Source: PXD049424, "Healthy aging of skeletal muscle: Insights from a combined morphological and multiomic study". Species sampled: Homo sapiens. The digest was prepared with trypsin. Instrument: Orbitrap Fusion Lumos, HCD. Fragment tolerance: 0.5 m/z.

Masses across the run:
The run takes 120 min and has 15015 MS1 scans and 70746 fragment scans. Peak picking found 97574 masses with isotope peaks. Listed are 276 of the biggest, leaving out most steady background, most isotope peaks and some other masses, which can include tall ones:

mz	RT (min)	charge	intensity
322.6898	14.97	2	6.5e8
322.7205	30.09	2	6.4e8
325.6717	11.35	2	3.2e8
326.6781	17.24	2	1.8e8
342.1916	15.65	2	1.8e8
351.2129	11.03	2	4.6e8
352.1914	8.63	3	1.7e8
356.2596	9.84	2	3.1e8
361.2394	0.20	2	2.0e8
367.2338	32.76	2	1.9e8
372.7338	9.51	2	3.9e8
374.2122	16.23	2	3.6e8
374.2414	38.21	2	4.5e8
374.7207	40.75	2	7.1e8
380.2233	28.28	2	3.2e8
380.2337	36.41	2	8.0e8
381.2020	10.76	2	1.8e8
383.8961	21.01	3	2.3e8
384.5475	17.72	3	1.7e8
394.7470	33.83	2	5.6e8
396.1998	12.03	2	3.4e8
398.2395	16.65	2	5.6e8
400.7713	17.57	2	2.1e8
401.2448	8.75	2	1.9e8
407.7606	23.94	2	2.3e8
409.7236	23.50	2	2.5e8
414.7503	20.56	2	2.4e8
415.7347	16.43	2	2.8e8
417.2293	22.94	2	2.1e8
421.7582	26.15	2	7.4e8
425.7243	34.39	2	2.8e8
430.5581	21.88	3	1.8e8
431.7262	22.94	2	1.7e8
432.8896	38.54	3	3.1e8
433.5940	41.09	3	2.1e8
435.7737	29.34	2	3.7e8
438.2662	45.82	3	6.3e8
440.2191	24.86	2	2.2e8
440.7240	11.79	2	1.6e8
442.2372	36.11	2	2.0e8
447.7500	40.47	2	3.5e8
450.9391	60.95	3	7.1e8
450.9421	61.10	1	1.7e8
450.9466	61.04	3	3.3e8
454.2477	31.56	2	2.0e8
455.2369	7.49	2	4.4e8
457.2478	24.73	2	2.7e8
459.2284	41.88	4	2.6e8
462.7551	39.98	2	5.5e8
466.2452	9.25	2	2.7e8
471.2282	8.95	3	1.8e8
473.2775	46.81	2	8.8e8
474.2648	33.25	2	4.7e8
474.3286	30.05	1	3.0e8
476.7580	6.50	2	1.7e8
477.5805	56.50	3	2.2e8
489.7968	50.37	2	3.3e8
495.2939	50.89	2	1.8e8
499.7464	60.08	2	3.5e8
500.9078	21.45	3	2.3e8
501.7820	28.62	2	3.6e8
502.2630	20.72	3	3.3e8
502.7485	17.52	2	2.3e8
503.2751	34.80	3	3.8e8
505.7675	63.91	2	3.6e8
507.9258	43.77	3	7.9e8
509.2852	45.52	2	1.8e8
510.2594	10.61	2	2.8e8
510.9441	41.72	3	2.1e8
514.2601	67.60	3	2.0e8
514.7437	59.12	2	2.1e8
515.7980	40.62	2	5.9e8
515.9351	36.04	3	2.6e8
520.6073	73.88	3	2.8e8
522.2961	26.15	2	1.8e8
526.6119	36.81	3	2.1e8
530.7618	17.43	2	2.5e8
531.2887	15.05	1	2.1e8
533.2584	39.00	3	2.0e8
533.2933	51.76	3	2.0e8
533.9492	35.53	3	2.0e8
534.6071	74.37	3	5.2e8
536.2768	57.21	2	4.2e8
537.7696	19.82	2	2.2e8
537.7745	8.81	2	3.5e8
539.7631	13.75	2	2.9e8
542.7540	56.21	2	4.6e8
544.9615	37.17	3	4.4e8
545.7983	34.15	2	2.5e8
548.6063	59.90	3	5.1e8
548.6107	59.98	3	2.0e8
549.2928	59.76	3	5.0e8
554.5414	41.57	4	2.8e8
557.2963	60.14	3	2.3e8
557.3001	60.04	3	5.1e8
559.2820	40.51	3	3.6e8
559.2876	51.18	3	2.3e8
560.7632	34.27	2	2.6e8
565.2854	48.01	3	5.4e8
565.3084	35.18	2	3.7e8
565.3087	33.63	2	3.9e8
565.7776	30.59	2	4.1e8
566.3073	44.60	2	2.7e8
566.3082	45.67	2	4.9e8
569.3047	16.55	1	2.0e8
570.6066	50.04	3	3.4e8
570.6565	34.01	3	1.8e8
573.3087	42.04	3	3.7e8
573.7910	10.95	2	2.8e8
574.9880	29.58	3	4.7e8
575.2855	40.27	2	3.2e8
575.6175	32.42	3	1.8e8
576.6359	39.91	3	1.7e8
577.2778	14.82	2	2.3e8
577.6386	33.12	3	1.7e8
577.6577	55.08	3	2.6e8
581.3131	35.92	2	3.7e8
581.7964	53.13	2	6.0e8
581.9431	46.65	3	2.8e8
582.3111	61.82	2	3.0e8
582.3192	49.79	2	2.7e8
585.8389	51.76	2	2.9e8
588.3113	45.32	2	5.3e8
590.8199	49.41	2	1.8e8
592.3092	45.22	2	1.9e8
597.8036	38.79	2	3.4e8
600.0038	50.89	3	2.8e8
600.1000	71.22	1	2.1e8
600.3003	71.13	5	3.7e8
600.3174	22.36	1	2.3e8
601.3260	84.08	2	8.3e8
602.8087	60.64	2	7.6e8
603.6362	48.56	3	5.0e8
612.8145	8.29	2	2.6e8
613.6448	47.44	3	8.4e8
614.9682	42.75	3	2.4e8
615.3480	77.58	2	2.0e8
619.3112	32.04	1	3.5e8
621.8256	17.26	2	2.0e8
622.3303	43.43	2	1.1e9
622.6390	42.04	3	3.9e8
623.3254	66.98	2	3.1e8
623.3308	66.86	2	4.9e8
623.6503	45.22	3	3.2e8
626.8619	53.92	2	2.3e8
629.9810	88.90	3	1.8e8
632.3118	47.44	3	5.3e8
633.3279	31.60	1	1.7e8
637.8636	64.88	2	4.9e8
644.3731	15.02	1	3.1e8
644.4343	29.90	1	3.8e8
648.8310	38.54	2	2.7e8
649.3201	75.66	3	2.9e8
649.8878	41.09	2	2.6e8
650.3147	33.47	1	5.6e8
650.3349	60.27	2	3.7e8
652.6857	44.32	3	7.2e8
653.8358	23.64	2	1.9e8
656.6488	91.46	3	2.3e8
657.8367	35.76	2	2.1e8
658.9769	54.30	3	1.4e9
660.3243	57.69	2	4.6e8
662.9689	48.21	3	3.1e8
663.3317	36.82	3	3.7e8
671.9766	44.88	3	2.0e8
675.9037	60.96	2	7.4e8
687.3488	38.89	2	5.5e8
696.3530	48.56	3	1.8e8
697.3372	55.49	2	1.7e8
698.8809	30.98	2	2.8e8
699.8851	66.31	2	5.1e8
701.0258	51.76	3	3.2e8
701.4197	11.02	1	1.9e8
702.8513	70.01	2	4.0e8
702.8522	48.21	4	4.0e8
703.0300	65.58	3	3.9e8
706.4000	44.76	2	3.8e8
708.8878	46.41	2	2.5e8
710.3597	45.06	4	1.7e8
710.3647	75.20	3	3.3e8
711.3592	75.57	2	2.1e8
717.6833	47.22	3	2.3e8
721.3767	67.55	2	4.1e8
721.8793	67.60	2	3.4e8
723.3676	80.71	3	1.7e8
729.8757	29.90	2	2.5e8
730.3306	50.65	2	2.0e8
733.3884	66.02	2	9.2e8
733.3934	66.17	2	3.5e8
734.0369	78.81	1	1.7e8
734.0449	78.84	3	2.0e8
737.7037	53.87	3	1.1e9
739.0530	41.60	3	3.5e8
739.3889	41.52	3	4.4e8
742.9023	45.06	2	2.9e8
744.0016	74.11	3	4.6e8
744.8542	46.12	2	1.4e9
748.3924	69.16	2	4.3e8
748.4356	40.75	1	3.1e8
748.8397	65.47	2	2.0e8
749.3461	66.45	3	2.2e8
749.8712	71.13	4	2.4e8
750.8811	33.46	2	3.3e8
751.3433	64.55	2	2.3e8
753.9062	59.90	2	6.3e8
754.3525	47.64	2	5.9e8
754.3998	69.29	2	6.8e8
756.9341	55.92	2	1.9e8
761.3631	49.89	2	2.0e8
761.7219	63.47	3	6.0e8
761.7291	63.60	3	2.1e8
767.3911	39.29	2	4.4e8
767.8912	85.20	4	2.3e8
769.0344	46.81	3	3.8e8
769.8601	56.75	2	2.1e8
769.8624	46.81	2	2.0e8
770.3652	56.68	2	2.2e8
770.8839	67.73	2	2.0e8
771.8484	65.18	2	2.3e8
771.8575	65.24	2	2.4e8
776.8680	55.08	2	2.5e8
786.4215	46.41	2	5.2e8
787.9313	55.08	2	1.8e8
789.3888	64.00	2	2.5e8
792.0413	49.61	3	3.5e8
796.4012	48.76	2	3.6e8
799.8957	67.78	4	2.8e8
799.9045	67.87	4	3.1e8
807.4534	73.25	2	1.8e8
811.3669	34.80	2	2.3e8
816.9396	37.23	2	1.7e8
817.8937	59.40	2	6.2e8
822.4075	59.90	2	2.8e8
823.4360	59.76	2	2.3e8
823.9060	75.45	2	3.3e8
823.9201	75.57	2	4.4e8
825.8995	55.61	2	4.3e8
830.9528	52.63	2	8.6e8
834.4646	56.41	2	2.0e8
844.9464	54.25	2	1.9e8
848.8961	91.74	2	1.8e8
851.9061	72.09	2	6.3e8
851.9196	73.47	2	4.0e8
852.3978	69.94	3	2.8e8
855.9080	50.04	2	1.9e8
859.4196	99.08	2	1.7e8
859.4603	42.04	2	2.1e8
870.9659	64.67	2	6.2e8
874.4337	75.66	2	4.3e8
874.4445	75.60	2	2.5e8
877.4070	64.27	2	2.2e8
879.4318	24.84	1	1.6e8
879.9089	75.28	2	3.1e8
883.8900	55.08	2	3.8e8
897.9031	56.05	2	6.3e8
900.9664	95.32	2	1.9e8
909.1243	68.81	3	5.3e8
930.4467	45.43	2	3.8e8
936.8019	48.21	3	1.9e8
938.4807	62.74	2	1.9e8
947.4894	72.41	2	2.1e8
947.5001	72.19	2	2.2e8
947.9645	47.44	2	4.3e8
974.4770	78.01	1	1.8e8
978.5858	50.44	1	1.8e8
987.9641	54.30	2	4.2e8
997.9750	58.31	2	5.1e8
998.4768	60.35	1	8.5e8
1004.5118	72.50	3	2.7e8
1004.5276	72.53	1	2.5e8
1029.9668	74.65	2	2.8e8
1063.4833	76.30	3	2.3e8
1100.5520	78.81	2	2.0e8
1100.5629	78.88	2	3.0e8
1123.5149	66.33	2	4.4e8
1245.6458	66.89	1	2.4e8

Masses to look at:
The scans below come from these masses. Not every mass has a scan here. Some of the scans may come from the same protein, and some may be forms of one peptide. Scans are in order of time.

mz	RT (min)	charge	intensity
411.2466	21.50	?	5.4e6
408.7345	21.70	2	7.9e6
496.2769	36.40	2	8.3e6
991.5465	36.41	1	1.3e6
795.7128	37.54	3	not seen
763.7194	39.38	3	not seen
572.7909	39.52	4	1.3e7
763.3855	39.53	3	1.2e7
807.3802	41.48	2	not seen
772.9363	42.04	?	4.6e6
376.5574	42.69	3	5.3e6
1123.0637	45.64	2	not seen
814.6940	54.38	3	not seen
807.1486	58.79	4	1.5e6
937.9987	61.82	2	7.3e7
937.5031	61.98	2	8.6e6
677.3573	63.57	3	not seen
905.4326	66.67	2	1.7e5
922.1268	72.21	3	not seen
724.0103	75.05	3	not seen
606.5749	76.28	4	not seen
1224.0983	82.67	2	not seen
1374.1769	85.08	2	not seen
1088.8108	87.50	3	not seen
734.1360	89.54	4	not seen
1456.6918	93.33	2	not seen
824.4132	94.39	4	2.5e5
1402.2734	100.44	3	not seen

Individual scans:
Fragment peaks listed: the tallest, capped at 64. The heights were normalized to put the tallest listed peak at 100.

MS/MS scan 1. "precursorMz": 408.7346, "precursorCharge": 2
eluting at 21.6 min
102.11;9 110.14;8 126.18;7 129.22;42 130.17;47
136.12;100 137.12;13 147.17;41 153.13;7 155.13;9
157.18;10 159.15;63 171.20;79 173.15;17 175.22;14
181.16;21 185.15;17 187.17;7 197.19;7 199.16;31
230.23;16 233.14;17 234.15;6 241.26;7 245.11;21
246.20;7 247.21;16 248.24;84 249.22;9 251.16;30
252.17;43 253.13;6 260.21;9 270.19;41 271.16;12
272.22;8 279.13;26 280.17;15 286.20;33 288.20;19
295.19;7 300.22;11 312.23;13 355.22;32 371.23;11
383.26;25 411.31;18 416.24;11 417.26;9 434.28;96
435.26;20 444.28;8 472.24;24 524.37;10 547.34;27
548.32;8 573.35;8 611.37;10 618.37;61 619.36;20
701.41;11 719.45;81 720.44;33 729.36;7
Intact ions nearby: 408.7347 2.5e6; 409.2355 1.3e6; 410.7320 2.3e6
Matched peaks: 147.17 is y1 | 248.24 is y2 | 434.28 is y3 | 547.34 is y4 | 618.37 is y5 | 719.45 is y6 | 199.16 is b2 | 270.19 is b3 | 383.26 is b4 | 129.22 is y1-H2O | 230.23 is y2-H2O | 416.24 is y3-H2O | 701.41 is y6-H2O | 181.16 is b2-H2O | 252.17 is b3-H2O | 171.20 is a2 | 159.15 is immonium W | 435.26 is y3 isotope | 548.32 is y4 isotope | 619.36 is y5 isotope | 720.44 is y6 isotope
Best hit: PTAIWTK
Reliability: 0.99
Source protein: Titin (TTN, Q8WZ42)

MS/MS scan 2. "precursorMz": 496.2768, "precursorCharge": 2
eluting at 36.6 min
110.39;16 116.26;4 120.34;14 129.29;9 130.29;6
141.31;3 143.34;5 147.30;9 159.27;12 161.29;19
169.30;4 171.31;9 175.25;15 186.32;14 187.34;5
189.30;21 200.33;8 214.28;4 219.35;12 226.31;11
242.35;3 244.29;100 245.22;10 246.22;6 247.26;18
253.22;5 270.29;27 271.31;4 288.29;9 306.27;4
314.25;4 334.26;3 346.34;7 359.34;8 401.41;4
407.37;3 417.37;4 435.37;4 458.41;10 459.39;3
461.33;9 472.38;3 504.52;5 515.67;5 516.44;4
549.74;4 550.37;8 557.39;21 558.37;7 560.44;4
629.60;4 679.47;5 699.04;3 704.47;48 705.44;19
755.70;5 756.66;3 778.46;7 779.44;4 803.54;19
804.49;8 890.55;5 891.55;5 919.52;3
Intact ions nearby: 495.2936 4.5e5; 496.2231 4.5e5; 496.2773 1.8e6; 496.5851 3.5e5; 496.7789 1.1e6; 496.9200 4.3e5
Matched peaks: 147.30 is y1 | 244.29 is y2 | 359.34 is y3 | 458.41 is y4 | 557.39 is y5 | 704.47 is y6 | 803.54 is y7 | 890.55 is y8 | 189.30 is b2 | 288.29 is b3 | 435.37 is b4 | 129.29 is y1-H2O | 226.31 is y2-H2O | 171.31 is b2-H2O | 270.29 is b3-H2O | 417.37 is b4-H2O | 161.29 is a2 | 407.37 is a4 | 120.34 is immonium F | 459.39 is y4 isotope | 558.37 is y5 isotope | 705.44 is y6 isotope | 804.49 is y7 isotope
Best hit: TSVFVVDPK
Reliability: 0.99
Source protein: Myosin-1 (MYH1, P12882) (or a close relative)

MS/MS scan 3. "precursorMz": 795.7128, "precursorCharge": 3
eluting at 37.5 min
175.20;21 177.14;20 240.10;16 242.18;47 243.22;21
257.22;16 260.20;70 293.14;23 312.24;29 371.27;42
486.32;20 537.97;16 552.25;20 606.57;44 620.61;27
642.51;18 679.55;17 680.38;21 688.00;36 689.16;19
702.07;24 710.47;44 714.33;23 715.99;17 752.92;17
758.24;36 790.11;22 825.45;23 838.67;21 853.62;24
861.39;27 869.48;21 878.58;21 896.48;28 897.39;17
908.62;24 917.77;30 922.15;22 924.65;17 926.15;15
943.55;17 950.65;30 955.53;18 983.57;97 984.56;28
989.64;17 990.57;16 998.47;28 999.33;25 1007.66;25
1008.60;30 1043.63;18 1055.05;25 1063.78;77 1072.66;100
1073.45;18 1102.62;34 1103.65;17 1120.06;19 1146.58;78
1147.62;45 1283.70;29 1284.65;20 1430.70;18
Matched peaks: 260.20 is y2 | 710.47 is y6 | 825.45 is y7 | 896.48 is y8 | 983.57 is y9 | 1146.58 is y10 | 1283.70 is y11 | 642.51 is y11²⁺ | 1430.70 is y12 | 715.99 is y12²⁺ | 853.62 is y14²⁺ | 922.15 is y15²⁺ | 950.65 is y16²⁺ | 1072.66 is y18²⁺ | 758.24 is y19³⁺ | 242.18 is b2 | 371.27 is b3 | 486.32 is b4 | 680.38 is b6 | 955.53 is b8 | 1102.62 is b9 | 620.61 is b10²⁺ | 702.07 is b11²⁺ | 838.67 is b14²⁺ | 917.77 is b16²⁺ | 1063.78 is b18²⁺ | 1120.06 is b19²⁺ | 908.62 is b16-H2O²⁺ | 552.25 is y4 or b9²⁺ | 790.11 is p-H2O³⁺ | 897.39 is y8 isotope | 984.56 is y9 isotope | 1103.65 is b9 isotope | 1147.62 is y10 isotope | 1284.65 is y11 isotope
Best hit: LKEN(+0.98)GHFQFHYSADGTYELK
Reliability: 0.85
Source protein: Titin (TTN, Q8WZ42)

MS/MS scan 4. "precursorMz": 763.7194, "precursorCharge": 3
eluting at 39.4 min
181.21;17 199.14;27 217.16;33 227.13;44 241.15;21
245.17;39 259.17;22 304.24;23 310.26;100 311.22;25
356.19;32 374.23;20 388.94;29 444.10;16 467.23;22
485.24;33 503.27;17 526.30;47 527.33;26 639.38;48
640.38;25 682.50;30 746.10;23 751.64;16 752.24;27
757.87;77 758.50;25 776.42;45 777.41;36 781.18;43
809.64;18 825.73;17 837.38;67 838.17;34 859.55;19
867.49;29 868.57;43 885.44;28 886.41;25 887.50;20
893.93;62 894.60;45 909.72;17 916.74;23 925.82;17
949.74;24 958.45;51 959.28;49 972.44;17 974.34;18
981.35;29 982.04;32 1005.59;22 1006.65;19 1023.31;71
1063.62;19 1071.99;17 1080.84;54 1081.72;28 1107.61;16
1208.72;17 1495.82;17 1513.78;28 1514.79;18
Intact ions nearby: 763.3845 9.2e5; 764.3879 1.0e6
Matched peaks: 310.26 is y2 | 526.30 is y4 | 639.38 is y5 | 776.42 is y6 | 388.94 is y6²⁺ | 1107.61 is y9 | 1208.72 is y10 | 781.18 is y13²⁺ | 837.38 is y14²⁺ | 893.93 is y15²⁺ | 958.45 is y16²⁺ | 1023.31 is y17²⁺ | 682.50 is y17³⁺ | 1080.84 is y18²⁺ | 245.17 is b2 | 374.23 is b3 | 503.27 is b4 | 885.44 is b7 | 1513.78 is b13 | 925.82 is b16²⁺ | 949.74 is y16-H2O²⁺ | 227.13 is b2-H2O | 356.19 is b3-H2O | 485.24 is b4-H2O | 867.49 is b7-H2O | 1495.82 is b13-H2O | 217.16 is a2 | 640.38 is y5 isotope | 1514.79 is b13 isotope
Best hit: EDEELLRPVTTTQ(+0.98)HLSEYK
Reliability: 0.75
Source protein: Titin (TTN, Q8WZ42), if the peptide is right

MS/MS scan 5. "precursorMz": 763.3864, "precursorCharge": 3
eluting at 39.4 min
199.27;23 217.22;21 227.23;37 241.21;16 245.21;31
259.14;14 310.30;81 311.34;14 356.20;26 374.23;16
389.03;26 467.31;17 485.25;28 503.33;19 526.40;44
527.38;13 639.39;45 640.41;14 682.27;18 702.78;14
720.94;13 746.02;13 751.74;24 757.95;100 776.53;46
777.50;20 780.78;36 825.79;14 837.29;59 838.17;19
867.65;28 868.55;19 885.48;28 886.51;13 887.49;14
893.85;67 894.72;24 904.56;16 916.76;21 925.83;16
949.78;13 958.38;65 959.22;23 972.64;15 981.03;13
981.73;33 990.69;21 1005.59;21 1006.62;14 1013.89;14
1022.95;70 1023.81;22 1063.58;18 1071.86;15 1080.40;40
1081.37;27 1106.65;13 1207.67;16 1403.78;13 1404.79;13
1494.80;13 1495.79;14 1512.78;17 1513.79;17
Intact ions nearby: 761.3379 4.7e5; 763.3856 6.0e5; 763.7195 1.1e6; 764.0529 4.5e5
Matched peaks: 310.30 is y2 | 526.40 is y4 | 639.39 is y5 | 776.53 is y6 | 389.03 is y6²⁺ | 904.56 is y7 | 1005.59 is y8 | 1106.65 is y9 | 1207.67 is y10 | 1403.78 is y12 | 702.78 is y12²⁺ | 780.78 is y13²⁺ | 837.29 is y14²⁺ | 893.85 is y15²⁺ | 958.38 is y16²⁺ | 1022.95 is y17²⁺ | 682.27 is y17³⁺ | 1080.40 is y18²⁺ | 245.21 is b2 | 374.23 is b3 | 885.48 is b7 | 1512.78 is b13 | 825.79 is b14²⁺ | 925.83 is b16²⁺ | 1071.86 is b18²⁺ | 887.49 is y7-NH3 | 227.23 is b2-H2O | 356.20 is b3-H2O | 485.25 is b4-H2O | 1495.79 is b13-NH3 | 916.76 is b16-H2O²⁺ | 217.22 is a2 | 503.33 is b4 or y8²⁺ | 527.38 is y4 isotope | 640.41 is y5 isotope | 777.50 is y6 isotope | 1006.62 is y8 isotope | 1404.79 is y12 isotope | 1513.79 is b13 isotope
Best hit: EDEELLRPVTTTQHLSEYK
Reliability: 0.99
Source protein: Titin (TTN, Q8WZ42)

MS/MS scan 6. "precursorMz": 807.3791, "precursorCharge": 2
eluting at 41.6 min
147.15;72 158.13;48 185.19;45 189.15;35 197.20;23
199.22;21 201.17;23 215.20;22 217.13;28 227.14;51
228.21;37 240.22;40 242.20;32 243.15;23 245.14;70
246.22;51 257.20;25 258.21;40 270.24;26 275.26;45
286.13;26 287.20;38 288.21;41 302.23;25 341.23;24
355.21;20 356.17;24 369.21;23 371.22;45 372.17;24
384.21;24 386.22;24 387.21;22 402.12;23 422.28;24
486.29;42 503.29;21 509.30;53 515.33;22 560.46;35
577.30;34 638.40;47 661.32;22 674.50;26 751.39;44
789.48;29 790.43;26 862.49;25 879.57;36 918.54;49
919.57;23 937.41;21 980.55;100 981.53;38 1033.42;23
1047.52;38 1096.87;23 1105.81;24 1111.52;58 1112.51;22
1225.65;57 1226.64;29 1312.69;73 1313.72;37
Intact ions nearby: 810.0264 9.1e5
Matched peaks: 147.15 is y1 | 422.28 is y4 | 509.30 is y5 | 638.40 is y6 | 751.39 is y7 | 879.57 is y8 | 980.55 is y9 | 1111.52 is y10 | 1225.65 is y11 | 1312.69 is y12 | 189.15 is b2 | 302.23 is b3 | 503.29 is b5 | 217.13 is y2-NH3 | 862.49 is y8-NH3 | 371.22 is b4-H2O | 486.29 is b5-NH3 | 981.53 is y9 isotope | 1112.51 is y10 isotope | 1226.64 is y11 isotope | 1313.72 is y12 isotope
Best hit: MGISNMTQLESSTSK
Reliability: 0.99
Source protein: Titin (TTN, Q8WZ42)

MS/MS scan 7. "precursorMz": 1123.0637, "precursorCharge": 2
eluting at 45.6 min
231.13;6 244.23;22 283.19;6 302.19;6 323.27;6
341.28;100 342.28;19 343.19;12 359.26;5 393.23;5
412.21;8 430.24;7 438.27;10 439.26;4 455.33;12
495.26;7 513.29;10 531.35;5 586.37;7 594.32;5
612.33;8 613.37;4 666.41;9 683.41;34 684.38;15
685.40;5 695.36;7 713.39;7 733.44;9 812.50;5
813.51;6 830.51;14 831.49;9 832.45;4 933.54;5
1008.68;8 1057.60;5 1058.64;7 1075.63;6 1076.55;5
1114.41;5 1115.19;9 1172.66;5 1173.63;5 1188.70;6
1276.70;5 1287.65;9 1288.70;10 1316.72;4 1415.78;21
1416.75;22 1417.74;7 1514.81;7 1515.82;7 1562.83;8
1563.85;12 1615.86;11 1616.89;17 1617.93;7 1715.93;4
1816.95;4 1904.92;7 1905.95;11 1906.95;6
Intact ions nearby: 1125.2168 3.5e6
Matched peaks: 244.23 is y2 | 341.28 is y3 | 455.33 is y4 | 586.37 is y5 | 683.41 is y6 | 1057.60 is y9 | 1172.66 is y10 | 1287.65 is y11 | 1514.81 is y13 | 1615.86 is y14 | 231.13 is b2 | 302.19 is b3 | 359.26 is b4 | 430.24 is b5 | 531.35 is b6 | 1188.70 is b12 | 1316.72 is b13 | 1562.83 is b15 | 1904.92 is b18 | 323.27 is y3-H2O | 438.27 is y4-NH3 | 666.41 is y6-NH3 | 412.21 is b5-H2O | 513.29 is b6-H2O | 612.33 is b7-H2O | 713.39 is b8-H2O | 1288.70 is a13 | 830.51 is y7 or b9 | 1415.78 is y12 or b14 | 684.38 is y6 isotope | 1173.63 is y10 isotope | 1515.82 is y13 isotope
Best hit: TEAGATVTVKDDQVFPMNPPK
Reliability: 0.99
Source protein: Myosin-1 (MYH1, P12882)

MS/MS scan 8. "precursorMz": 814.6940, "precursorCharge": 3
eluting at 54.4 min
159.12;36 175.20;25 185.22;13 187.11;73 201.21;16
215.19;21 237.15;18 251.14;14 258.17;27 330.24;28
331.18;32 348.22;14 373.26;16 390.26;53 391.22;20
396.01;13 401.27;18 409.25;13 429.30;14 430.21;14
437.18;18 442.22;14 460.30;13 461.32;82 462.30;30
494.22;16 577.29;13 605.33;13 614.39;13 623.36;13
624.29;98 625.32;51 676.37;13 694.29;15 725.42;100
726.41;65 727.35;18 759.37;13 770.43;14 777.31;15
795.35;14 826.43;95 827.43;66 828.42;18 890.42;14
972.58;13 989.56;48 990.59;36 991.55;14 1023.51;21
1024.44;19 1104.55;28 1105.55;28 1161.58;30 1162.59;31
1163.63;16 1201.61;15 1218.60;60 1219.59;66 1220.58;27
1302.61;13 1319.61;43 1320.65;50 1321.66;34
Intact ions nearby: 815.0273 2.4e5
Matched peaks: 175.20 is y1 | 390.26 is y3 | 461.32 is y4 | 624.29 is y5 | 725.42 is y6 | 826.43 is y7 | 989.56 is y8 | 1104.55 is y9 | 1161.58 is y10 | 1218.60 is y11 | 1319.61 is y12 | 187.11 is b2 | 258.17 is b3 | 460.30 is b5 | 623.36 is b6 | 694.29 is b7 | 795.35 is b8 | 1023.51 is b10 | 373.26 is y3-NH3 | 972.58 is y8-NH3 | 1302.61 is y12-NH3 | 442.22 is b5-H2O | 605.33 is b6-H2O | 676.37 is b7-H2O | 777.31 is b8-H2O | 890.42 is b9-H2O | 159.12 is a2 | 391.22 is y3 isotope | 462.30 is y4 isotope | 625.32 is y5 isotope | 990.59 is y8 isotope
Best hit: GEASDYATLDVTGGDYTTYASQR picked at isotope +1
Reliability: 0.85
Source protein: Titin (TTN, Q8WZ42)

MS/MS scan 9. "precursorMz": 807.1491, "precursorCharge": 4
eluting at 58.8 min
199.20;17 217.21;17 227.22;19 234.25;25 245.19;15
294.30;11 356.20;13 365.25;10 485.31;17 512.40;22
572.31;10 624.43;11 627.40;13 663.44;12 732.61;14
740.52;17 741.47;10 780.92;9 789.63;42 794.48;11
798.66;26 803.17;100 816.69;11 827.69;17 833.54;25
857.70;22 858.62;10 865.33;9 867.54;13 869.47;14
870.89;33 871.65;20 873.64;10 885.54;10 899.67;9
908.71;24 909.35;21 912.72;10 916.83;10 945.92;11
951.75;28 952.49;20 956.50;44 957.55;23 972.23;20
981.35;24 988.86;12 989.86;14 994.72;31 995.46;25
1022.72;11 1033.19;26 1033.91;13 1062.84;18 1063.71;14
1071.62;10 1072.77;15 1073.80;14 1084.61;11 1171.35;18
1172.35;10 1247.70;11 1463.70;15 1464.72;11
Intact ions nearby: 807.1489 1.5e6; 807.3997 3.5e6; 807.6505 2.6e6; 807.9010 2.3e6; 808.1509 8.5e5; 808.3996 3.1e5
Against scan 5, the neutral mass is about 937.43 Da heavier. The peaks in common include that scan's b2, b7 and b18²⁺. Moved by the same mass, divided by the ion's charge: scan 5's y2 to 1247.70 (y10 here), y4 to 1463.70 (y12 here), y6²⁺ to 857.70 (y14²⁺ here), y12²⁺ to 1171.35 (y20²⁺ here), y17³⁺ to 994.72 (y25³⁺ here).
Matched peaks: 234.25 is y2 | 365.25 is y3 | 512.40 is y4 | 627.40 is y5 | 740.52 is y6 | 869.47 is y7 | 956.50 is y8 | 1084.61 is y9 | 1247.70 is y10 | 624.43 is y10²⁺ | 1463.70 is y12 | 732.61 is y12²⁺ | 857.70 is y14²⁺ | 572.31 is y14³⁺ | 972.23 is y16²⁺ | 1022.72 is y17²⁺ | 1171.35 is y20²⁺ | 870.89 is y22³⁺ | 908.71 is y23³⁺ | 951.75 is y24³⁺ | 994.72 is y25³⁺ | 1033.19 is y26³⁺ | 245.19 is b2 | 885.54 is b7 | 1071.62 is b18²⁺ | 227.22 is b2-H2O | 356.20 is b3-H2O | 485.31 is b4-H2O | 816.69 is b14-H2O²⁺ | 1062.84 is b18-H2O²⁺ | 217.21 is a2 or y2-NH3 | 867.54 is b7-H2O or b22³⁺ | 741.47 is y6 isotope | 957.55 is y8 isotope | 1464.72 is y12 isotope
Best hit: EDEELLRPVTTTQHLSEYKSELDFMSK
Reliability: 0.99
Source protein: Titin (TTN, Q8WZ42)

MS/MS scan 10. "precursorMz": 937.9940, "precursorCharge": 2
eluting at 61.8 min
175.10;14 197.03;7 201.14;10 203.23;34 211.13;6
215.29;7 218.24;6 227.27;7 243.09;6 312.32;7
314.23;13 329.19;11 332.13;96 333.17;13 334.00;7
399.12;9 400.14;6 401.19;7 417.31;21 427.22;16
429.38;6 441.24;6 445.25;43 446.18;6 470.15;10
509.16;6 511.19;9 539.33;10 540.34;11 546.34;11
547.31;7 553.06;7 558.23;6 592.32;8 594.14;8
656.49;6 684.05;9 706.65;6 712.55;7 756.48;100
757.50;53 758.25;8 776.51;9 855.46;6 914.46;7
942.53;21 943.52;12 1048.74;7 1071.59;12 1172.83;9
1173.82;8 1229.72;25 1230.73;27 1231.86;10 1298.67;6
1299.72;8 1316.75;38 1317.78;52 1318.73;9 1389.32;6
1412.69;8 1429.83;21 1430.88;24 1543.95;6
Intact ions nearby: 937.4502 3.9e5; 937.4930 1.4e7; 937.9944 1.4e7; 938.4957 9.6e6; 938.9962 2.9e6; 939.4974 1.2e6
Matched peaks: 218.24 is y2 | 546.34 is y5 | 756.48 is y7 | 855.46 is y8 | 942.53 is y9 | 1071.59 is y10 | 1172.83 is y11 | 1229.72 is y12 | 1316.75 is y13 | 1429.83 is y14 | 203.23 is b2 | 332.13 is b3 | 558.23 is b5 | 201.14 is y2-NH3 | 1298.67 is y13-H2O | 1299.72 is y13-NH3 | 314.23 is b3-H2O | 427.22 is b4-H2O | 540.34 is b5-H2O | 914.46 is b9-H2O | 175.10 is a2 | 417.31 is a4 | 445.25 is y4 or b4 | 757.50 is y7 isotope | 943.52 is y9 isotope | 1173.82 is y11 isotope | 1430.88 is y14 isotope
Best hit: MAEILSGTESVPLTQVAK picked at isotope +1
Reliability: 0.40
Next best: MAEILSGTESVPLTQ(+0.98)VAK - 0.40
Either deamidation, or the instrument picked a heavier isotope.
Source protein: Titin (TTN, Q8WZ42), if the peptide is right

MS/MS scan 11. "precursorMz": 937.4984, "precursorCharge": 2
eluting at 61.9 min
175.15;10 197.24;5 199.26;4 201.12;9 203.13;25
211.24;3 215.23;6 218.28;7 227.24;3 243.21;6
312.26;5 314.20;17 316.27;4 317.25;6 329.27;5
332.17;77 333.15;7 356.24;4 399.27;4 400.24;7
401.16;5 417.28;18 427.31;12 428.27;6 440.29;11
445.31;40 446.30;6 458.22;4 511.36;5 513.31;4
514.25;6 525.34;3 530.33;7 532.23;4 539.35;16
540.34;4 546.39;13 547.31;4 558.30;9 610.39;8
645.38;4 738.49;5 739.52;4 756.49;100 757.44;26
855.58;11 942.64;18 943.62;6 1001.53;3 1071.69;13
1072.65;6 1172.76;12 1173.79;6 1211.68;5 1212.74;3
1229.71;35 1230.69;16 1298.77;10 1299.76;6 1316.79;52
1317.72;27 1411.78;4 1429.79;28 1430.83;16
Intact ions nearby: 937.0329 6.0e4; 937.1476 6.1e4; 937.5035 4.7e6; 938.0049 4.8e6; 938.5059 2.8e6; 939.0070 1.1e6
Matched peaks: 218.28 is y2 | 317.25 is y3 | 546.39 is y5 | 756.49 is y7 | 855.58 is y8 | 942.64 is y9 | 1071.69 is y10 | 1172.76 is y11 | 1229.71 is y12 | 1316.79 is y13 | 203.13 is b2 | 332.17 is b3 | 558.30 is b5 | 645.38 is b6 | 201.12 is y2-NH3 | 738.49 is y7-H2O | 1211.68 is y12-H2O | 1298.77 is y13-H2O | 314.20 is b3-H2O | 1001.53 is b10-H2O | 175.15 is a2 | 417.28 is a4 | 530.33 is a5 | 427.31 is y4-H2O or b4-H2O | 445.31 is y4 or b4 | 1429.79 is b14 or y14 | 547.31 is y5 isotope | 757.44 is y7 isotope | 943.62 is y9 isotope | 1072.65 is y10 isotope | 1173.79 is y11 isotope | 1230.69 is y12 isotope | 1317.72 is y13 isotope
Best hit: MAEILSGTESVPLTQVAK
Reliability: 0.99
Source protein: Titin (TTN, Q8WZ42)

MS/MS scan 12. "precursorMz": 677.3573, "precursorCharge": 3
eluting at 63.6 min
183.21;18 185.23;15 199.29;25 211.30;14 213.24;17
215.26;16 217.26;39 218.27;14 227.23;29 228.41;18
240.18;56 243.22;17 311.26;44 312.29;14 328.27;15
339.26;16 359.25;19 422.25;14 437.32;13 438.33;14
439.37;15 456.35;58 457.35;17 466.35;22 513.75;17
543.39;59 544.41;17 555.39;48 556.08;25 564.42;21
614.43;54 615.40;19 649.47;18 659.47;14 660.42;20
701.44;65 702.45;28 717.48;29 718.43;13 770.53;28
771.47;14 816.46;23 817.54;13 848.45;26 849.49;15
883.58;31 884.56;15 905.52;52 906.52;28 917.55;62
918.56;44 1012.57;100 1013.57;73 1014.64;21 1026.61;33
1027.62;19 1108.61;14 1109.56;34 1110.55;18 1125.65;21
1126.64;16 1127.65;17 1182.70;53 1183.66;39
Matched peaks: 359.25 is y3 | 456.35 is y4 | 543.39 is y5 | 614.43 is y6 | 701.44 is y7 | 848.45 is y8 | 905.52 is y9 | 770.53 is b6 | 883.58 is b7 | 1012.57 is b8 | 1125.65 is b9 | 1182.70 is b10 | 438.33 is y4-H2O | 457.35 is y4 isotope | 544.41 is y5 isotope | 615.40 is y6 isotope | 702.45 is y7 isotope | 771.47 is b6 isotope | 849.49 is y8 isotope | 884.56 is b7 isotope | 906.52 is y9 isotope | 1013.57 is b8 isotope | 1126.64 is b9 isotope | 1183.66 is b10 isotope
Best hit: LRLEEELELGFSASPPSR
Reliability: 0.99
Source protein: Titin (TTN, Q8WZ42)

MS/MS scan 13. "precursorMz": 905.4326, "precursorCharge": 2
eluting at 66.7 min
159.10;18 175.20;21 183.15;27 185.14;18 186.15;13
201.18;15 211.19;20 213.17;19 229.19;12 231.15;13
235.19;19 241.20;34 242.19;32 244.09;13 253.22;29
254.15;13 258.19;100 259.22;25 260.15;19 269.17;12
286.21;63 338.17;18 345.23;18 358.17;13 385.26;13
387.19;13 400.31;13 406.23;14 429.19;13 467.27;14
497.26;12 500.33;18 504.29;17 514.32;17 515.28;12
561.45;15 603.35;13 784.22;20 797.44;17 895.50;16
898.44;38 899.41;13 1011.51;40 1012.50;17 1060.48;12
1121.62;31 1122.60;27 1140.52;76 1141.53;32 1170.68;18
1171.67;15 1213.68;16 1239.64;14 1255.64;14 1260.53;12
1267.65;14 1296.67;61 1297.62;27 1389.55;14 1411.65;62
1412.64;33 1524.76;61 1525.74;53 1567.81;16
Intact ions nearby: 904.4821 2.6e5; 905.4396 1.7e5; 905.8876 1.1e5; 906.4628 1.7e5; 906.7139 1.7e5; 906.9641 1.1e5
Matched peaks: 175.20 is y1 | 338.17 is y2 | 467.27 is y3 | 797.44 is y6 | 898.44 is y7 | 1011.51 is y8 | 1140.52 is y9 | 1239.64 is y10 | 1296.67 is y11 | 1411.65 is y12 | 1524.76 is y13 | 286.21 is b2 | 514.32 is b4 | 269.17 is b2-NH3 | 497.26 is b4-NH3 | 895.50 is b8-NH3 | 258.19 is a2 | 899.41 is y7 isotope | 1012.50 is y8 isotope | 1141.53 is y9 isotope | 1297.62 is y11 isotope | 1412.64 is y12 isotope | 1525.74 is y13 isotope
Best hit: WVLN(+0.98)GVELTNSEEYR
Reliability: 0.99
Source protein: Titin (TTN, Q8WZ42)

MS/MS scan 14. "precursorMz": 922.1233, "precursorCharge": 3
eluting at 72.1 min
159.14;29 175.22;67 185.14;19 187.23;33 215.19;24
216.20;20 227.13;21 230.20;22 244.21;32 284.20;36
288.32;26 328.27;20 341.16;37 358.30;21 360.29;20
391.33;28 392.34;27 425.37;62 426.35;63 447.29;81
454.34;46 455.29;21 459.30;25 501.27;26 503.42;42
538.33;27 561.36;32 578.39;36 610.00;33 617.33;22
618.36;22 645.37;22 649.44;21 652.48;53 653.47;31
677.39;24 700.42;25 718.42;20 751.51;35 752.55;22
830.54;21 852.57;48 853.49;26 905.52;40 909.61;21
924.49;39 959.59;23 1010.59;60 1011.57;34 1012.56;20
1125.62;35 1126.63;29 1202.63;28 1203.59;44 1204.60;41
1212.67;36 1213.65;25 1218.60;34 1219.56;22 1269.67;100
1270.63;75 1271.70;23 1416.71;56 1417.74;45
Matched peaks: 175.22 is y1 | 288.32 is y2 | 425.37 is y3 | 538.33 is y4 | 652.48 is y5 | 751.51 is y6 | 852.57 is y7 | 1010.59 is y9 | 1125.62 is y10 | 1212.67 is y11 | 1269.67 is y12 | 1416.71 is y13 | 677.39 is y19³⁺ | 244.21 is b2 | 358.30 is b4 | 227.13 is b2-NH3 | 341.16 is b4-NH3 | 617.33 is b6-NH3 | 718.42 is b7-NH3 | 1202.63 is b12-NH3 | 830.54 is y15²⁺ or b8-H2O | 752.55 is y6 isotope | 853.49 is y7 isotope | 1011.57 is y9 isotope | 1126.63 is y10 isotope | 1213.65 is y11 isotope | 1270.63 is y12 isotope | 1417.74 is y13 isotope
Best hit: QDGGLYTLSLGNEFGSDSATVNIHIR
Reliability: 0.99
Source protein: Titin (TTN, Q8WZ42)

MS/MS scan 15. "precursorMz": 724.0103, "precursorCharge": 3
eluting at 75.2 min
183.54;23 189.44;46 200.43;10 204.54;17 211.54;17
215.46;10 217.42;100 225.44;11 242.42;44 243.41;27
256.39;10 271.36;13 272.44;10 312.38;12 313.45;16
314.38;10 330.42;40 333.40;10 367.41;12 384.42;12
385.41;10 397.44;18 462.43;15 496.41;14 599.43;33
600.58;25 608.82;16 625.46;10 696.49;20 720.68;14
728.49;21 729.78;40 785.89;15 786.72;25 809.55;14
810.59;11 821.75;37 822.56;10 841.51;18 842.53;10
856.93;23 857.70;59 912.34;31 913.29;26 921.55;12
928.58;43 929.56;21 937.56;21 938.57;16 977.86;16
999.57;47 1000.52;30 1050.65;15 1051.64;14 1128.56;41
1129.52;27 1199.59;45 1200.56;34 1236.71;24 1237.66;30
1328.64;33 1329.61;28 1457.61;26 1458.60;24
Matched peaks: 333.40 is y3 | 462.43 is y4 | 599.43 is y5 | 728.49 is y6 | 841.51 is y7 | 928.58 is y8 | 999.57 is y9 | 1128.56 is y10 | 1199.59 is y11 | 1328.64 is y12 | 1457.61 is y13 | 729.78 is y13²⁺ | 785.89 is y14²⁺ | 821.75 is y15²⁺ | 856.93 is y16²⁺ | 977.86 is y18²⁺ | 330.42 is b3 | 786.72 is b15²⁺ | 312.38 is b3-H2O | 696.49 is b7-NH3 | 929.56 is y8 isotope | 1000.52 is y9 isotope | 1129.52 is y10 isotope | 1200.56 is y11 isotope | 1458.60 is y13 isotope
Best hit: SELQAALEEAEASLEHEEGK
Reliability: 0.99
Source protein: Myosin-1 (MYH1, P12882)

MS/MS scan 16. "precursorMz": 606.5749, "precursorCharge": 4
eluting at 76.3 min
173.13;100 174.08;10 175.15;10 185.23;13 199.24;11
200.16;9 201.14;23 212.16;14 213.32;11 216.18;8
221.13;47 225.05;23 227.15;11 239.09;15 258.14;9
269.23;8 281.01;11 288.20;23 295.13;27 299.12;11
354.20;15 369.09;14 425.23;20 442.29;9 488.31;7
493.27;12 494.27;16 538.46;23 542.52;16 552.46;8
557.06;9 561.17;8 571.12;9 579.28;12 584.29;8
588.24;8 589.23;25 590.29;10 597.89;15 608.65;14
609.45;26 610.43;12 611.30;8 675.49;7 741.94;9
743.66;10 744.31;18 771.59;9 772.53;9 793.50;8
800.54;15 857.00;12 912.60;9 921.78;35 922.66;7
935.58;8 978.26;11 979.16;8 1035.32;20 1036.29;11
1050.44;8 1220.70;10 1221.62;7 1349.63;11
Matched peaks: 175.15 is y1 | 288.20 is y2 | 425.23 is y3 | 538.46 is y4 | 609.45 is y5 | 772.53 is y6 | 935.58 is y7 | 1050.44 is y8 | 1220.70 is y10 | 1349.63 is y11 | 675.49 is y11²⁺ | 800.54 is y13²⁺ | 857.00 is y14²⁺ | 921.78 is y15²⁺ | 978.26 is y16²⁺ | 1035.32 is y17²⁺ | 741.94 is y19³⁺ | 201.14 is b2 | 258.14 is b3 | 912.60 is y15-H2O²⁺ | 173.13 is a2 | 610.43 is y5 isotope | 1221.62 is y10 isotope
Best hit: SLGPNIEIIHEGLDYYALHIR
Reliability: 0.99
Source protein: Titin (TTN, Q8WZ42)

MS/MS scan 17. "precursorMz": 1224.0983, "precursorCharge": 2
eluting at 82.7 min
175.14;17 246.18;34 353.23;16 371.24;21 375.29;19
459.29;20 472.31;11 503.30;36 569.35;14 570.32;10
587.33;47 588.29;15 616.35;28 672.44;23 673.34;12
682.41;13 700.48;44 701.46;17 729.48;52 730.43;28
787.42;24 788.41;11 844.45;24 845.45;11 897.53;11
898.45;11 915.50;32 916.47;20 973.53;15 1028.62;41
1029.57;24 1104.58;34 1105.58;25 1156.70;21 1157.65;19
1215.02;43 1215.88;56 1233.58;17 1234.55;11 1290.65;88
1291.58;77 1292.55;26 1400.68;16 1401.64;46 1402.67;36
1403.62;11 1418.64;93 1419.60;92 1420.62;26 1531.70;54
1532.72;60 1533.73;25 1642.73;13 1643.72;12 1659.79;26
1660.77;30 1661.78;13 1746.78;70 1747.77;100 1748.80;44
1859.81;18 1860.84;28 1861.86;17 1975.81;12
Matched peaks: 175.14 is y1 | 246.18 is y2 | 375.29 is y3 | 503.30 is y4 | 616.35 is y5 | 729.48 is y6 | 844.45 is y7 | 973.53 is y8 | 1104.58 is y9 | 1233.58 is y10 | 1290.65 is y11 | 1532.72 is y13 | 1660.77 is y14 | 1747.77 is y15 | 1860.84 is y16 | 1975.81 is y17 | 371.24 is b3 | 472.31 is b4 | 587.33 is b5 | 700.48 is b6 | 787.42 is b7 | 915.50 is b8 | 1028.62 is b9 | 1157.65 is b10 | 1642.73 is y14-H2O | 353.23 is b3-H2O | 569.35 is b5-H2O | 682.41 is b6-H2O | 897.53 is b8-H2O | 898.45 is b8-NH3 | 672.44 is a6 | 1215.02 is p-H2O²⁺ | 588.29 is b5 isotope | 701.46 is b6 isotope | 730.43 is y6 isotope | 788.41 is b7 isotope | 845.45 is y7 isotope | 916.47 is b8 isotope | 1029.57 is b9 isotope | 1105.58 is y9 isotope | 1234.55 is y10 isotope | 1291.58 is y11 isotope | 1533.73 is y13 isotope | 1643.72 is y14-H2O isotope | 1661.78 is y14 isotope | 1748.80 is y15 isotope | 1861.86 is y16 isotope
Best hit: KLETDISQIQ(+0.98)GEMEDIIQEAR
Reliability: 0.45
Next best: KLETDISQ(+0.98)IQGEMEDIIQEAR - 0.40
These differ only in where the modification sits.
Source protein: Myosin-1 (MYH1, P12882)

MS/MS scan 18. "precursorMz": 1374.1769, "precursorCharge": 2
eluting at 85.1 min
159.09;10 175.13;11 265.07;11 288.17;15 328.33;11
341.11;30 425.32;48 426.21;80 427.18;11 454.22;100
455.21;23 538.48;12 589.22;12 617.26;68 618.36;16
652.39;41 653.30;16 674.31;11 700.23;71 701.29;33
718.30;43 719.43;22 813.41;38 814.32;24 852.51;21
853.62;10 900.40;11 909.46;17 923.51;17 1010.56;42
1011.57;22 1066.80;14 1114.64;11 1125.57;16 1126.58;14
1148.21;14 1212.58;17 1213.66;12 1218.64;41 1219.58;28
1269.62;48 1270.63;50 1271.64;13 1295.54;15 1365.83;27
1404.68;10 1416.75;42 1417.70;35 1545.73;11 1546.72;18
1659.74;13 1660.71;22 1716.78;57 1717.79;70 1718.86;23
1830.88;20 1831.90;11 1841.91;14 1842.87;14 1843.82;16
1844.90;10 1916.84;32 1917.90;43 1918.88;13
Compared with scan 14, this peptide measures about 17.01 Da lighter. Shared peaks include that scan's y4, y5, y7, y9, y10, y11, y12 and y13. Shifted by that mass: scan 14's b4 to 341.11.
Matched peaks: 175.13 is y1 | 288.17 is y2 | 425.32 is y3 | 538.48 is y4 | 652.39 is y5 | 852.51 is y7 | 923.51 is y8 | 1010.56 is y9 | 1125.57 is y10 | 1212.58 is y11 | 1269.62 is y12 | 1416.75 is y13 | 1545.73 is y14 | 1659.74 is y15 | 1716.78 is y16 | 1916.84 is y18 | 341.11 is b4 | 454.22 is b5 | 617.26 is b6 | 718.30 is b7 | 700.23 is b7-H2O | 813.41 is b8-H2O | 900.40 is b9-H2O | 426.21 is a5 | 589.22 is a6 | 455.21 is b5 isotope | 618.36 is b6 isotope | 653.30 is y5 isotope | 701.29 is b7-H2O isotope | 719.43 is b7 isotope | 853.62 is y7 isotope | 1011.57 is y9 isotope | 1126.58 is y10 isotope | 1213.66 is y11 isotope | 1417.70 is y13 isotope | 1717.79 is y16 isotope | 1917.90 is y18 isotope
Best hit: (-17.03)-QDGGLYTLSLGNEFGSDSATVNIHIR
Reliability: 0.90
Source protein: Titin (TTN, Q8WZ42)

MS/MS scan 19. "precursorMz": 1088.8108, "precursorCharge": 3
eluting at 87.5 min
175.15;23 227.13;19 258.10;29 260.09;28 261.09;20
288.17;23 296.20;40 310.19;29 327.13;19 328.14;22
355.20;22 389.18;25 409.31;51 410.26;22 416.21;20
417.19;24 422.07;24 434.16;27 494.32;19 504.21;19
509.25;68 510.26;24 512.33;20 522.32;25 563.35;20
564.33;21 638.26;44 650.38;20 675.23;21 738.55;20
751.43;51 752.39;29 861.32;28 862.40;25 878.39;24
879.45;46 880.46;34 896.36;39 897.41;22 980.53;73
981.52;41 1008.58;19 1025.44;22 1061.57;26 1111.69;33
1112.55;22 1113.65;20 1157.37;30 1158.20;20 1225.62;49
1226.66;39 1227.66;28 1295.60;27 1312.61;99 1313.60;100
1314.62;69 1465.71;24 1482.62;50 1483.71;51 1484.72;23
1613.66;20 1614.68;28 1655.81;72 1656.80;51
Compared with scan 6, the neutral mass is about 1650.67 Da heavier. Shared peaks include that scan's y5, y6, y7, y8, y9, y11 and y12.
Matched peaks: 509.25 is y5 | 638.26 is y6 | 751.43 is y7 | 879.45 is y8 | 980.53 is y9 | 1225.62 is y11 | 1312.61 is y12 | 1482.62 is y14 | 1613.66 is y15 | 175.15 is b2 | 434.16 is b4 | 563.35 is b5 | 650.38 is b6 | 896.36 is b8 | 1025.44 is b9 | 1295.60 is y12-NH3 | 288.17 is b3-H2O | 416.21 is b4-H2O | 417.19 is b4-NH3 | 878.39 is b8-H2O | 1111.69 is y10 or y21-H2O²⁺ | 1465.71 is b27²⁺ or y14-NH3 | 510.26 is y5 isotope | 752.39 is y7 isotope | 897.41 is b8 isotope | 981.52 is y9 isotope | 1226.66 is y11 isotope | 1483.71 is y14 isotope
Best hit: SSMQESFVEMSSSSFMGISNMTQLESSTSK
Reliability: 0.99
Source protein: Titin (TTN, Q8WZ42)

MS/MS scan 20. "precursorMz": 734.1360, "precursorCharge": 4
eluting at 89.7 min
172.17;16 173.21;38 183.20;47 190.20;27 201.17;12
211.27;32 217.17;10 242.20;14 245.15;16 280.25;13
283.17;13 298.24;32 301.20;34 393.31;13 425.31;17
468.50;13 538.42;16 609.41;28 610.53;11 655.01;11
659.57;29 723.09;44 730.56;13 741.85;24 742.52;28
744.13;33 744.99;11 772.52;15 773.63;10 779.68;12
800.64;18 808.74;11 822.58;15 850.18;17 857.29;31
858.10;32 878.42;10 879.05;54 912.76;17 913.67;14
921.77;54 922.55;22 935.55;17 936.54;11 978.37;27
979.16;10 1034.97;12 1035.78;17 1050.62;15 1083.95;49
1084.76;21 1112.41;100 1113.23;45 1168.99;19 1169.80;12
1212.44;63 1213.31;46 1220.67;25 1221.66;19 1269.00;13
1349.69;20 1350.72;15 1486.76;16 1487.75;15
Against scan 16, this peptide measures about 510.24 Da heavier. Shared peaks include that scan's y10, y11, y13²⁺, y14²⁺, y15²⁺, y16²⁺, y17²⁺ and y19³⁺.
Matched peaks: 425.31 is y3 | 538.42 is y4 | 609.41 is y5 | 772.52 is y6 | 935.55 is y7 | 468.50 is y7²⁺ | 1050.62 is y8 | 1220.67 is y10 | 1349.69 is y11 | 1486.76 is y12 | 744.13 is y12²⁺ | 800.64 is y13²⁺ | 857.29 is y14²⁺ | 921.77 is y15²⁺ | 978.37 is y16²⁺ | 1034.97 is y17²⁺ | 1083.95 is y18²⁺ | 723.09 is y18³⁺ | 1112.41 is y19²⁺ | 741.85 is y19³⁺ | 1168.99 is y20²⁺ | 779.68 is y20³⁺ | 1212.44 is y21²⁺ | 808.74 is y21³⁺ | 1269.00 is y22²⁺ | 173.21 is b2 | 301.20 is b3 | 912.76 is y15-H2O²⁺ | 283.17 is b3-H2O | 610.53 is y5 isotope | 936.54 is y7 isotope | 1350.72 is y11 isotope | 1487.75 is y12 isotope
Best hit: DGQPLSLGPNIEIIHEGLDYYALHIR
Reliability: 0.99
Source protein: Titin (TTN, Q8WZ42)

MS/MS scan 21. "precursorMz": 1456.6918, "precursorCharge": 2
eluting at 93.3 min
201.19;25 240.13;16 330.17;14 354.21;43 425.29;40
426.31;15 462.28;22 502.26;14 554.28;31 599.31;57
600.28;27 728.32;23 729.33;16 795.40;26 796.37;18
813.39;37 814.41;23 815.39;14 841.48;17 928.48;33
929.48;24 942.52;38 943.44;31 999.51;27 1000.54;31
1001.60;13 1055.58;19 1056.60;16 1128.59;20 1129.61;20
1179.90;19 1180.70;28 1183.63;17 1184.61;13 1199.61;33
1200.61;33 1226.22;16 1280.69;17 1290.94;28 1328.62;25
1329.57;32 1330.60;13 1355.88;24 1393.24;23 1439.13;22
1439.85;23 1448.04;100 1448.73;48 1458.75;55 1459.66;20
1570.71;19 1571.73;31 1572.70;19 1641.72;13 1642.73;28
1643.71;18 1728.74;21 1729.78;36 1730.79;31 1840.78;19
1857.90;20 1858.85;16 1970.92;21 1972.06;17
Relative to scan 15, this peptide measures about 742.36 Da heavier. The peaks in common include that scan's y5, y6, y7, y8, y9, y10, y11 and y12.
Matched peaks: 462.28 is y4 | 599.31 is y5 | 728.32 is y6 | 841.48 is y7 | 928.48 is y8 | 999.51 is y9 | 1128.59 is y10 | 1199.61 is y11 | 1328.62 is y12 | 1570.71 is y14 | 1641.72 is y15 | 1840.78 is y17 | 1226.22 is b22²⁺ | 813.39 is b7-NH3 | 942.52 is b8-NH3 | 1055.58 is b9-NH3 | 1183.63 is b10-NH3 | 1448.04 is p-H2O²⁺ | 600.28 is y5 isotope | 814.41 is b7-NH3 isotope | 929.48 is y8 isotope | 1056.60 is b9-NH3 isotope | 1184.61 is b10-NH3 isotope
Best hit: QVEQ(+0.98)EKSELQAALEEAEASLEHEEGK
Reliability: 0.80
Source protein: Myosin-1 (MYH1, P12882), if the peptide is right

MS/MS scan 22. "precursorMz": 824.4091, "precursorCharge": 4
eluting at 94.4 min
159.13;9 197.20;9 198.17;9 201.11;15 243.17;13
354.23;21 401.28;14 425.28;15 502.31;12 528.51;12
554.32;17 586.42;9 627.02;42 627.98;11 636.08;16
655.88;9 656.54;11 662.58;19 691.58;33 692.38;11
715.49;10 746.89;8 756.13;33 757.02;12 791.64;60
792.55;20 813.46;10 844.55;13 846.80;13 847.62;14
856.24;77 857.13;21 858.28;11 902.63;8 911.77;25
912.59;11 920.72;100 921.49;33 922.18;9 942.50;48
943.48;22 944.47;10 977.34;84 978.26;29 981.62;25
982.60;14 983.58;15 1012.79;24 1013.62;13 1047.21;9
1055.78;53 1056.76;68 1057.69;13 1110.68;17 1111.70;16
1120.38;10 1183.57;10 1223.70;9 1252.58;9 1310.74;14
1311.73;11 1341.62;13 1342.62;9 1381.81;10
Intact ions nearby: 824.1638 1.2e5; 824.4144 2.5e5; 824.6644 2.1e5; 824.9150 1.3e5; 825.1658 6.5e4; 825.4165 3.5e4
Matched peaks: 401.28 is y3 | 201.11 is y3²⁺ | 586.42 is y5 | 715.49 is y6 | 844.55 is y7 | 981.62 is y8 | 1110.68 is y9 | 1223.70 is y10 | 1310.74 is y11 | 655.88 is y11²⁺ | 1381.81 is y12 | 691.58 is y12²⁺ | 756.13 is y13²⁺ | 791.64 is y14²⁺ | 856.24 is y15²⁺ | 920.72 is y16²⁺ | 977.34 is y17²⁺ | 1012.79 is y18²⁺ | 813.46 is b7-NH3 | 942.50 is b8-NH3 | 1183.57 is b10-NH3 | 943.48 is b8-NH3 isotope | 982.60 is y8 isotope | 1311.73 is y11 isotope
Best hit: QVEQ(+0.98)EKSELQAALEEAEASLEHEEGKILR
Reliability: 0.50
Next best: QVEQEKSELQAALEEAEASLEHEEGKILR picked at isotope +1 - 0.20; Q(+0.98)VEQEKSELQAALEEAEASLEHEEGKILR - 0.15; QVEQEKSELQ(+0.98)AALEEAEASLEHEEGKILR - 0.05
Source protein: Myosin-1 (MYH1, P12882)

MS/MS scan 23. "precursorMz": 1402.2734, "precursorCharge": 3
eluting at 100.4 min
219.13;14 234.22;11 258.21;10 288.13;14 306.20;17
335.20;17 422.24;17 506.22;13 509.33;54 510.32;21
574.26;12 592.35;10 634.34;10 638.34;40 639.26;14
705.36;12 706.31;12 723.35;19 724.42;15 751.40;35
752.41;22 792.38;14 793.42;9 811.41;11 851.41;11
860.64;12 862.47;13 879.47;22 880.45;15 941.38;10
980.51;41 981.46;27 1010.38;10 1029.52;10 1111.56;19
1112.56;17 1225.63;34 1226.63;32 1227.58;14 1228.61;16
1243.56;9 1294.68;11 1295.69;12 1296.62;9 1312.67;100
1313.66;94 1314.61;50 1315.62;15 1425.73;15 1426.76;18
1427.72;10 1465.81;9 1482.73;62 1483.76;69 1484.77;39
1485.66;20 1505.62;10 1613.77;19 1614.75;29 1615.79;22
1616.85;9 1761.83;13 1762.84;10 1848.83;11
Against scan 19, the neutral mass is about 940.39 Da heavier. The peaks in common include scan 19's y6, y7, y8, y9, y11, y12, y14 and y15.
Matched peaks: 234.22 is y2 | 335.20 is y3 | 422.24 is y4 | 509.33 is y5 | 638.34 is y6 | 751.40 is y7 | 879.47 is y8 | 980.51 is y9 | 1111.56 is y10 | 1225.63 is y11 | 1312.67 is y12 | 1425.73 is y13 | 1482.73 is y14 | 1613.77 is y15 | 219.13 is b2 | 306.20 is b3 | 723.35 is b7 | 941.38 is b9 | 1848.83 is b34²⁺ | 862.47 is y8-NH3 | 1294.68 is y12-H2O | 1295.69 is y12-NH3 | 1465.81 is y14-NH3 | 288.13 is b3-H2O | 506.22 is b5-H2O | 705.36 is b7-H2O | 706.31 is b7-NH3 | 792.38 is b8-H2O | 1010.38 is b10-H2O | 510.32 is y5 isotope | 639.26 is y6 isotope | 752.41 is y7 isotope | 880.45 is y8 isotope | 981.46 is y9 isotope | 1226.63 is y11 isotope | 1313.66 is y12 isotope | 1483.76 is y14 isotope
Best hit: FASMSAQSMSSMQESFVEMSSSSFMGISNMTQLESSTSK
Reliability: 0.99
Source protein: Titin (TTN, Q8WZ42)

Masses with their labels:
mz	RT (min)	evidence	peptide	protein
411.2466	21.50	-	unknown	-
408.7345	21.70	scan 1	PTAIWTK	TTN
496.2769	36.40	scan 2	TSVFVVDPK	MYH1 (or a close relative)
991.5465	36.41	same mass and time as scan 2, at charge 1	TSVFVVDPK	MYH1 (or a close relative)
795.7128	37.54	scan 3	LKEN(+0.98)GHFQFHYSADGTYELK	TTN
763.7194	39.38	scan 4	EDEELLRPVTTTQ(+0.98)HLSEYK (uncertain)	TTN, if the peptide is right
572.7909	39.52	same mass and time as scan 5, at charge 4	EDEELLRPVTTTQHLSEYK	TTN
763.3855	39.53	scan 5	EDEELLRPVTTTQHLSEYK	TTN
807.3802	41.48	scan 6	MGISNMTQLESSTSK	TTN
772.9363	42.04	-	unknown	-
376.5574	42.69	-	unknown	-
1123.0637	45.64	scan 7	TEAGATVTVKDDQVFPMNPPK	MYH1
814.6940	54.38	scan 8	GEASDYATLDVTGGDYTTYASQR picked at isotope +1	TTN
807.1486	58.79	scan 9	EDEELLRPVTTTQHLSEYKSELDFMSK	TTN
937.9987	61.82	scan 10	MAEILSGTESVPLTQVAK picked at isotope +1 (only a guess)	TTN, if the peptide is right
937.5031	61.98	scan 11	MAEILSGTESVPLTQVAK	TTN
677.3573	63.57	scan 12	LRLEEELELGFSASPPSR	TTN
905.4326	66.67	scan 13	WVLN(+0.98)GVELTNSEEYR	TTN
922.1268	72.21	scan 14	QDGGLYTLSLGNEFGSDSATVNIHIR	TTN
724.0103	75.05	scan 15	SELQAALEEAEASLEHEEGK	MYH1
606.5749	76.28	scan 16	SLGPNIEIIHEGLDYYALHIR	TTN
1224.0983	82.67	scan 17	KLETDISQIQ(+0.98)GEMEDIIQEAR (site uncertain)	MYH1
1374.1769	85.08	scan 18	(-17.03)-QDGGLYTLSLGNEFGSDSATVNIHIR	TTN
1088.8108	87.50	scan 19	SSMQESFVEMSSSSFMGISNMTQLESSTSK	TTN
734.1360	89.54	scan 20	DGQPLSLGPNIEIIHEGLDYYALHIR	TTN
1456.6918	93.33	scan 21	QVEQ(+0.98)EKSELQAALEEAEASLEHEEGK (uncertain)	MYH1, if the peptide is right
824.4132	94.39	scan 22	QVEQ(+0.98)EKSELQAALEEAEASLEHEEGKILR (modification uncertain)	MYH1
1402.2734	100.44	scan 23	FASMSAQSMSSMQESFVEMSSSSFMGISNMTQLESSTSK	TTN

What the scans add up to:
- Scans 1, 3, 5, 6, 8, 9, 11, 12, 13, 14, 16, 18, 19, 20 and 23: 14 peptides of Titin (TTN, Q8WZ42). These scans cover residues 32758-32783, 32842-32859, 33040-33057, 33128-33154, 33380-33402, 33685-33704, 33808-33814, 33997-34011, 34207-34245 and 34323-34348 of its 34350 residues. Scans 4 and 10 may belong here too.
- Scans 2, 7, 15, 17 and 22: 5 peptides of Myosin-1 (MYH1, P12882). These scans cover residues 36-44, 64-84, 1536-1564 and 1733-1753 of its 1939 residues. 1 of the peptides could also come from a close relative. Scan 21 may belong here too.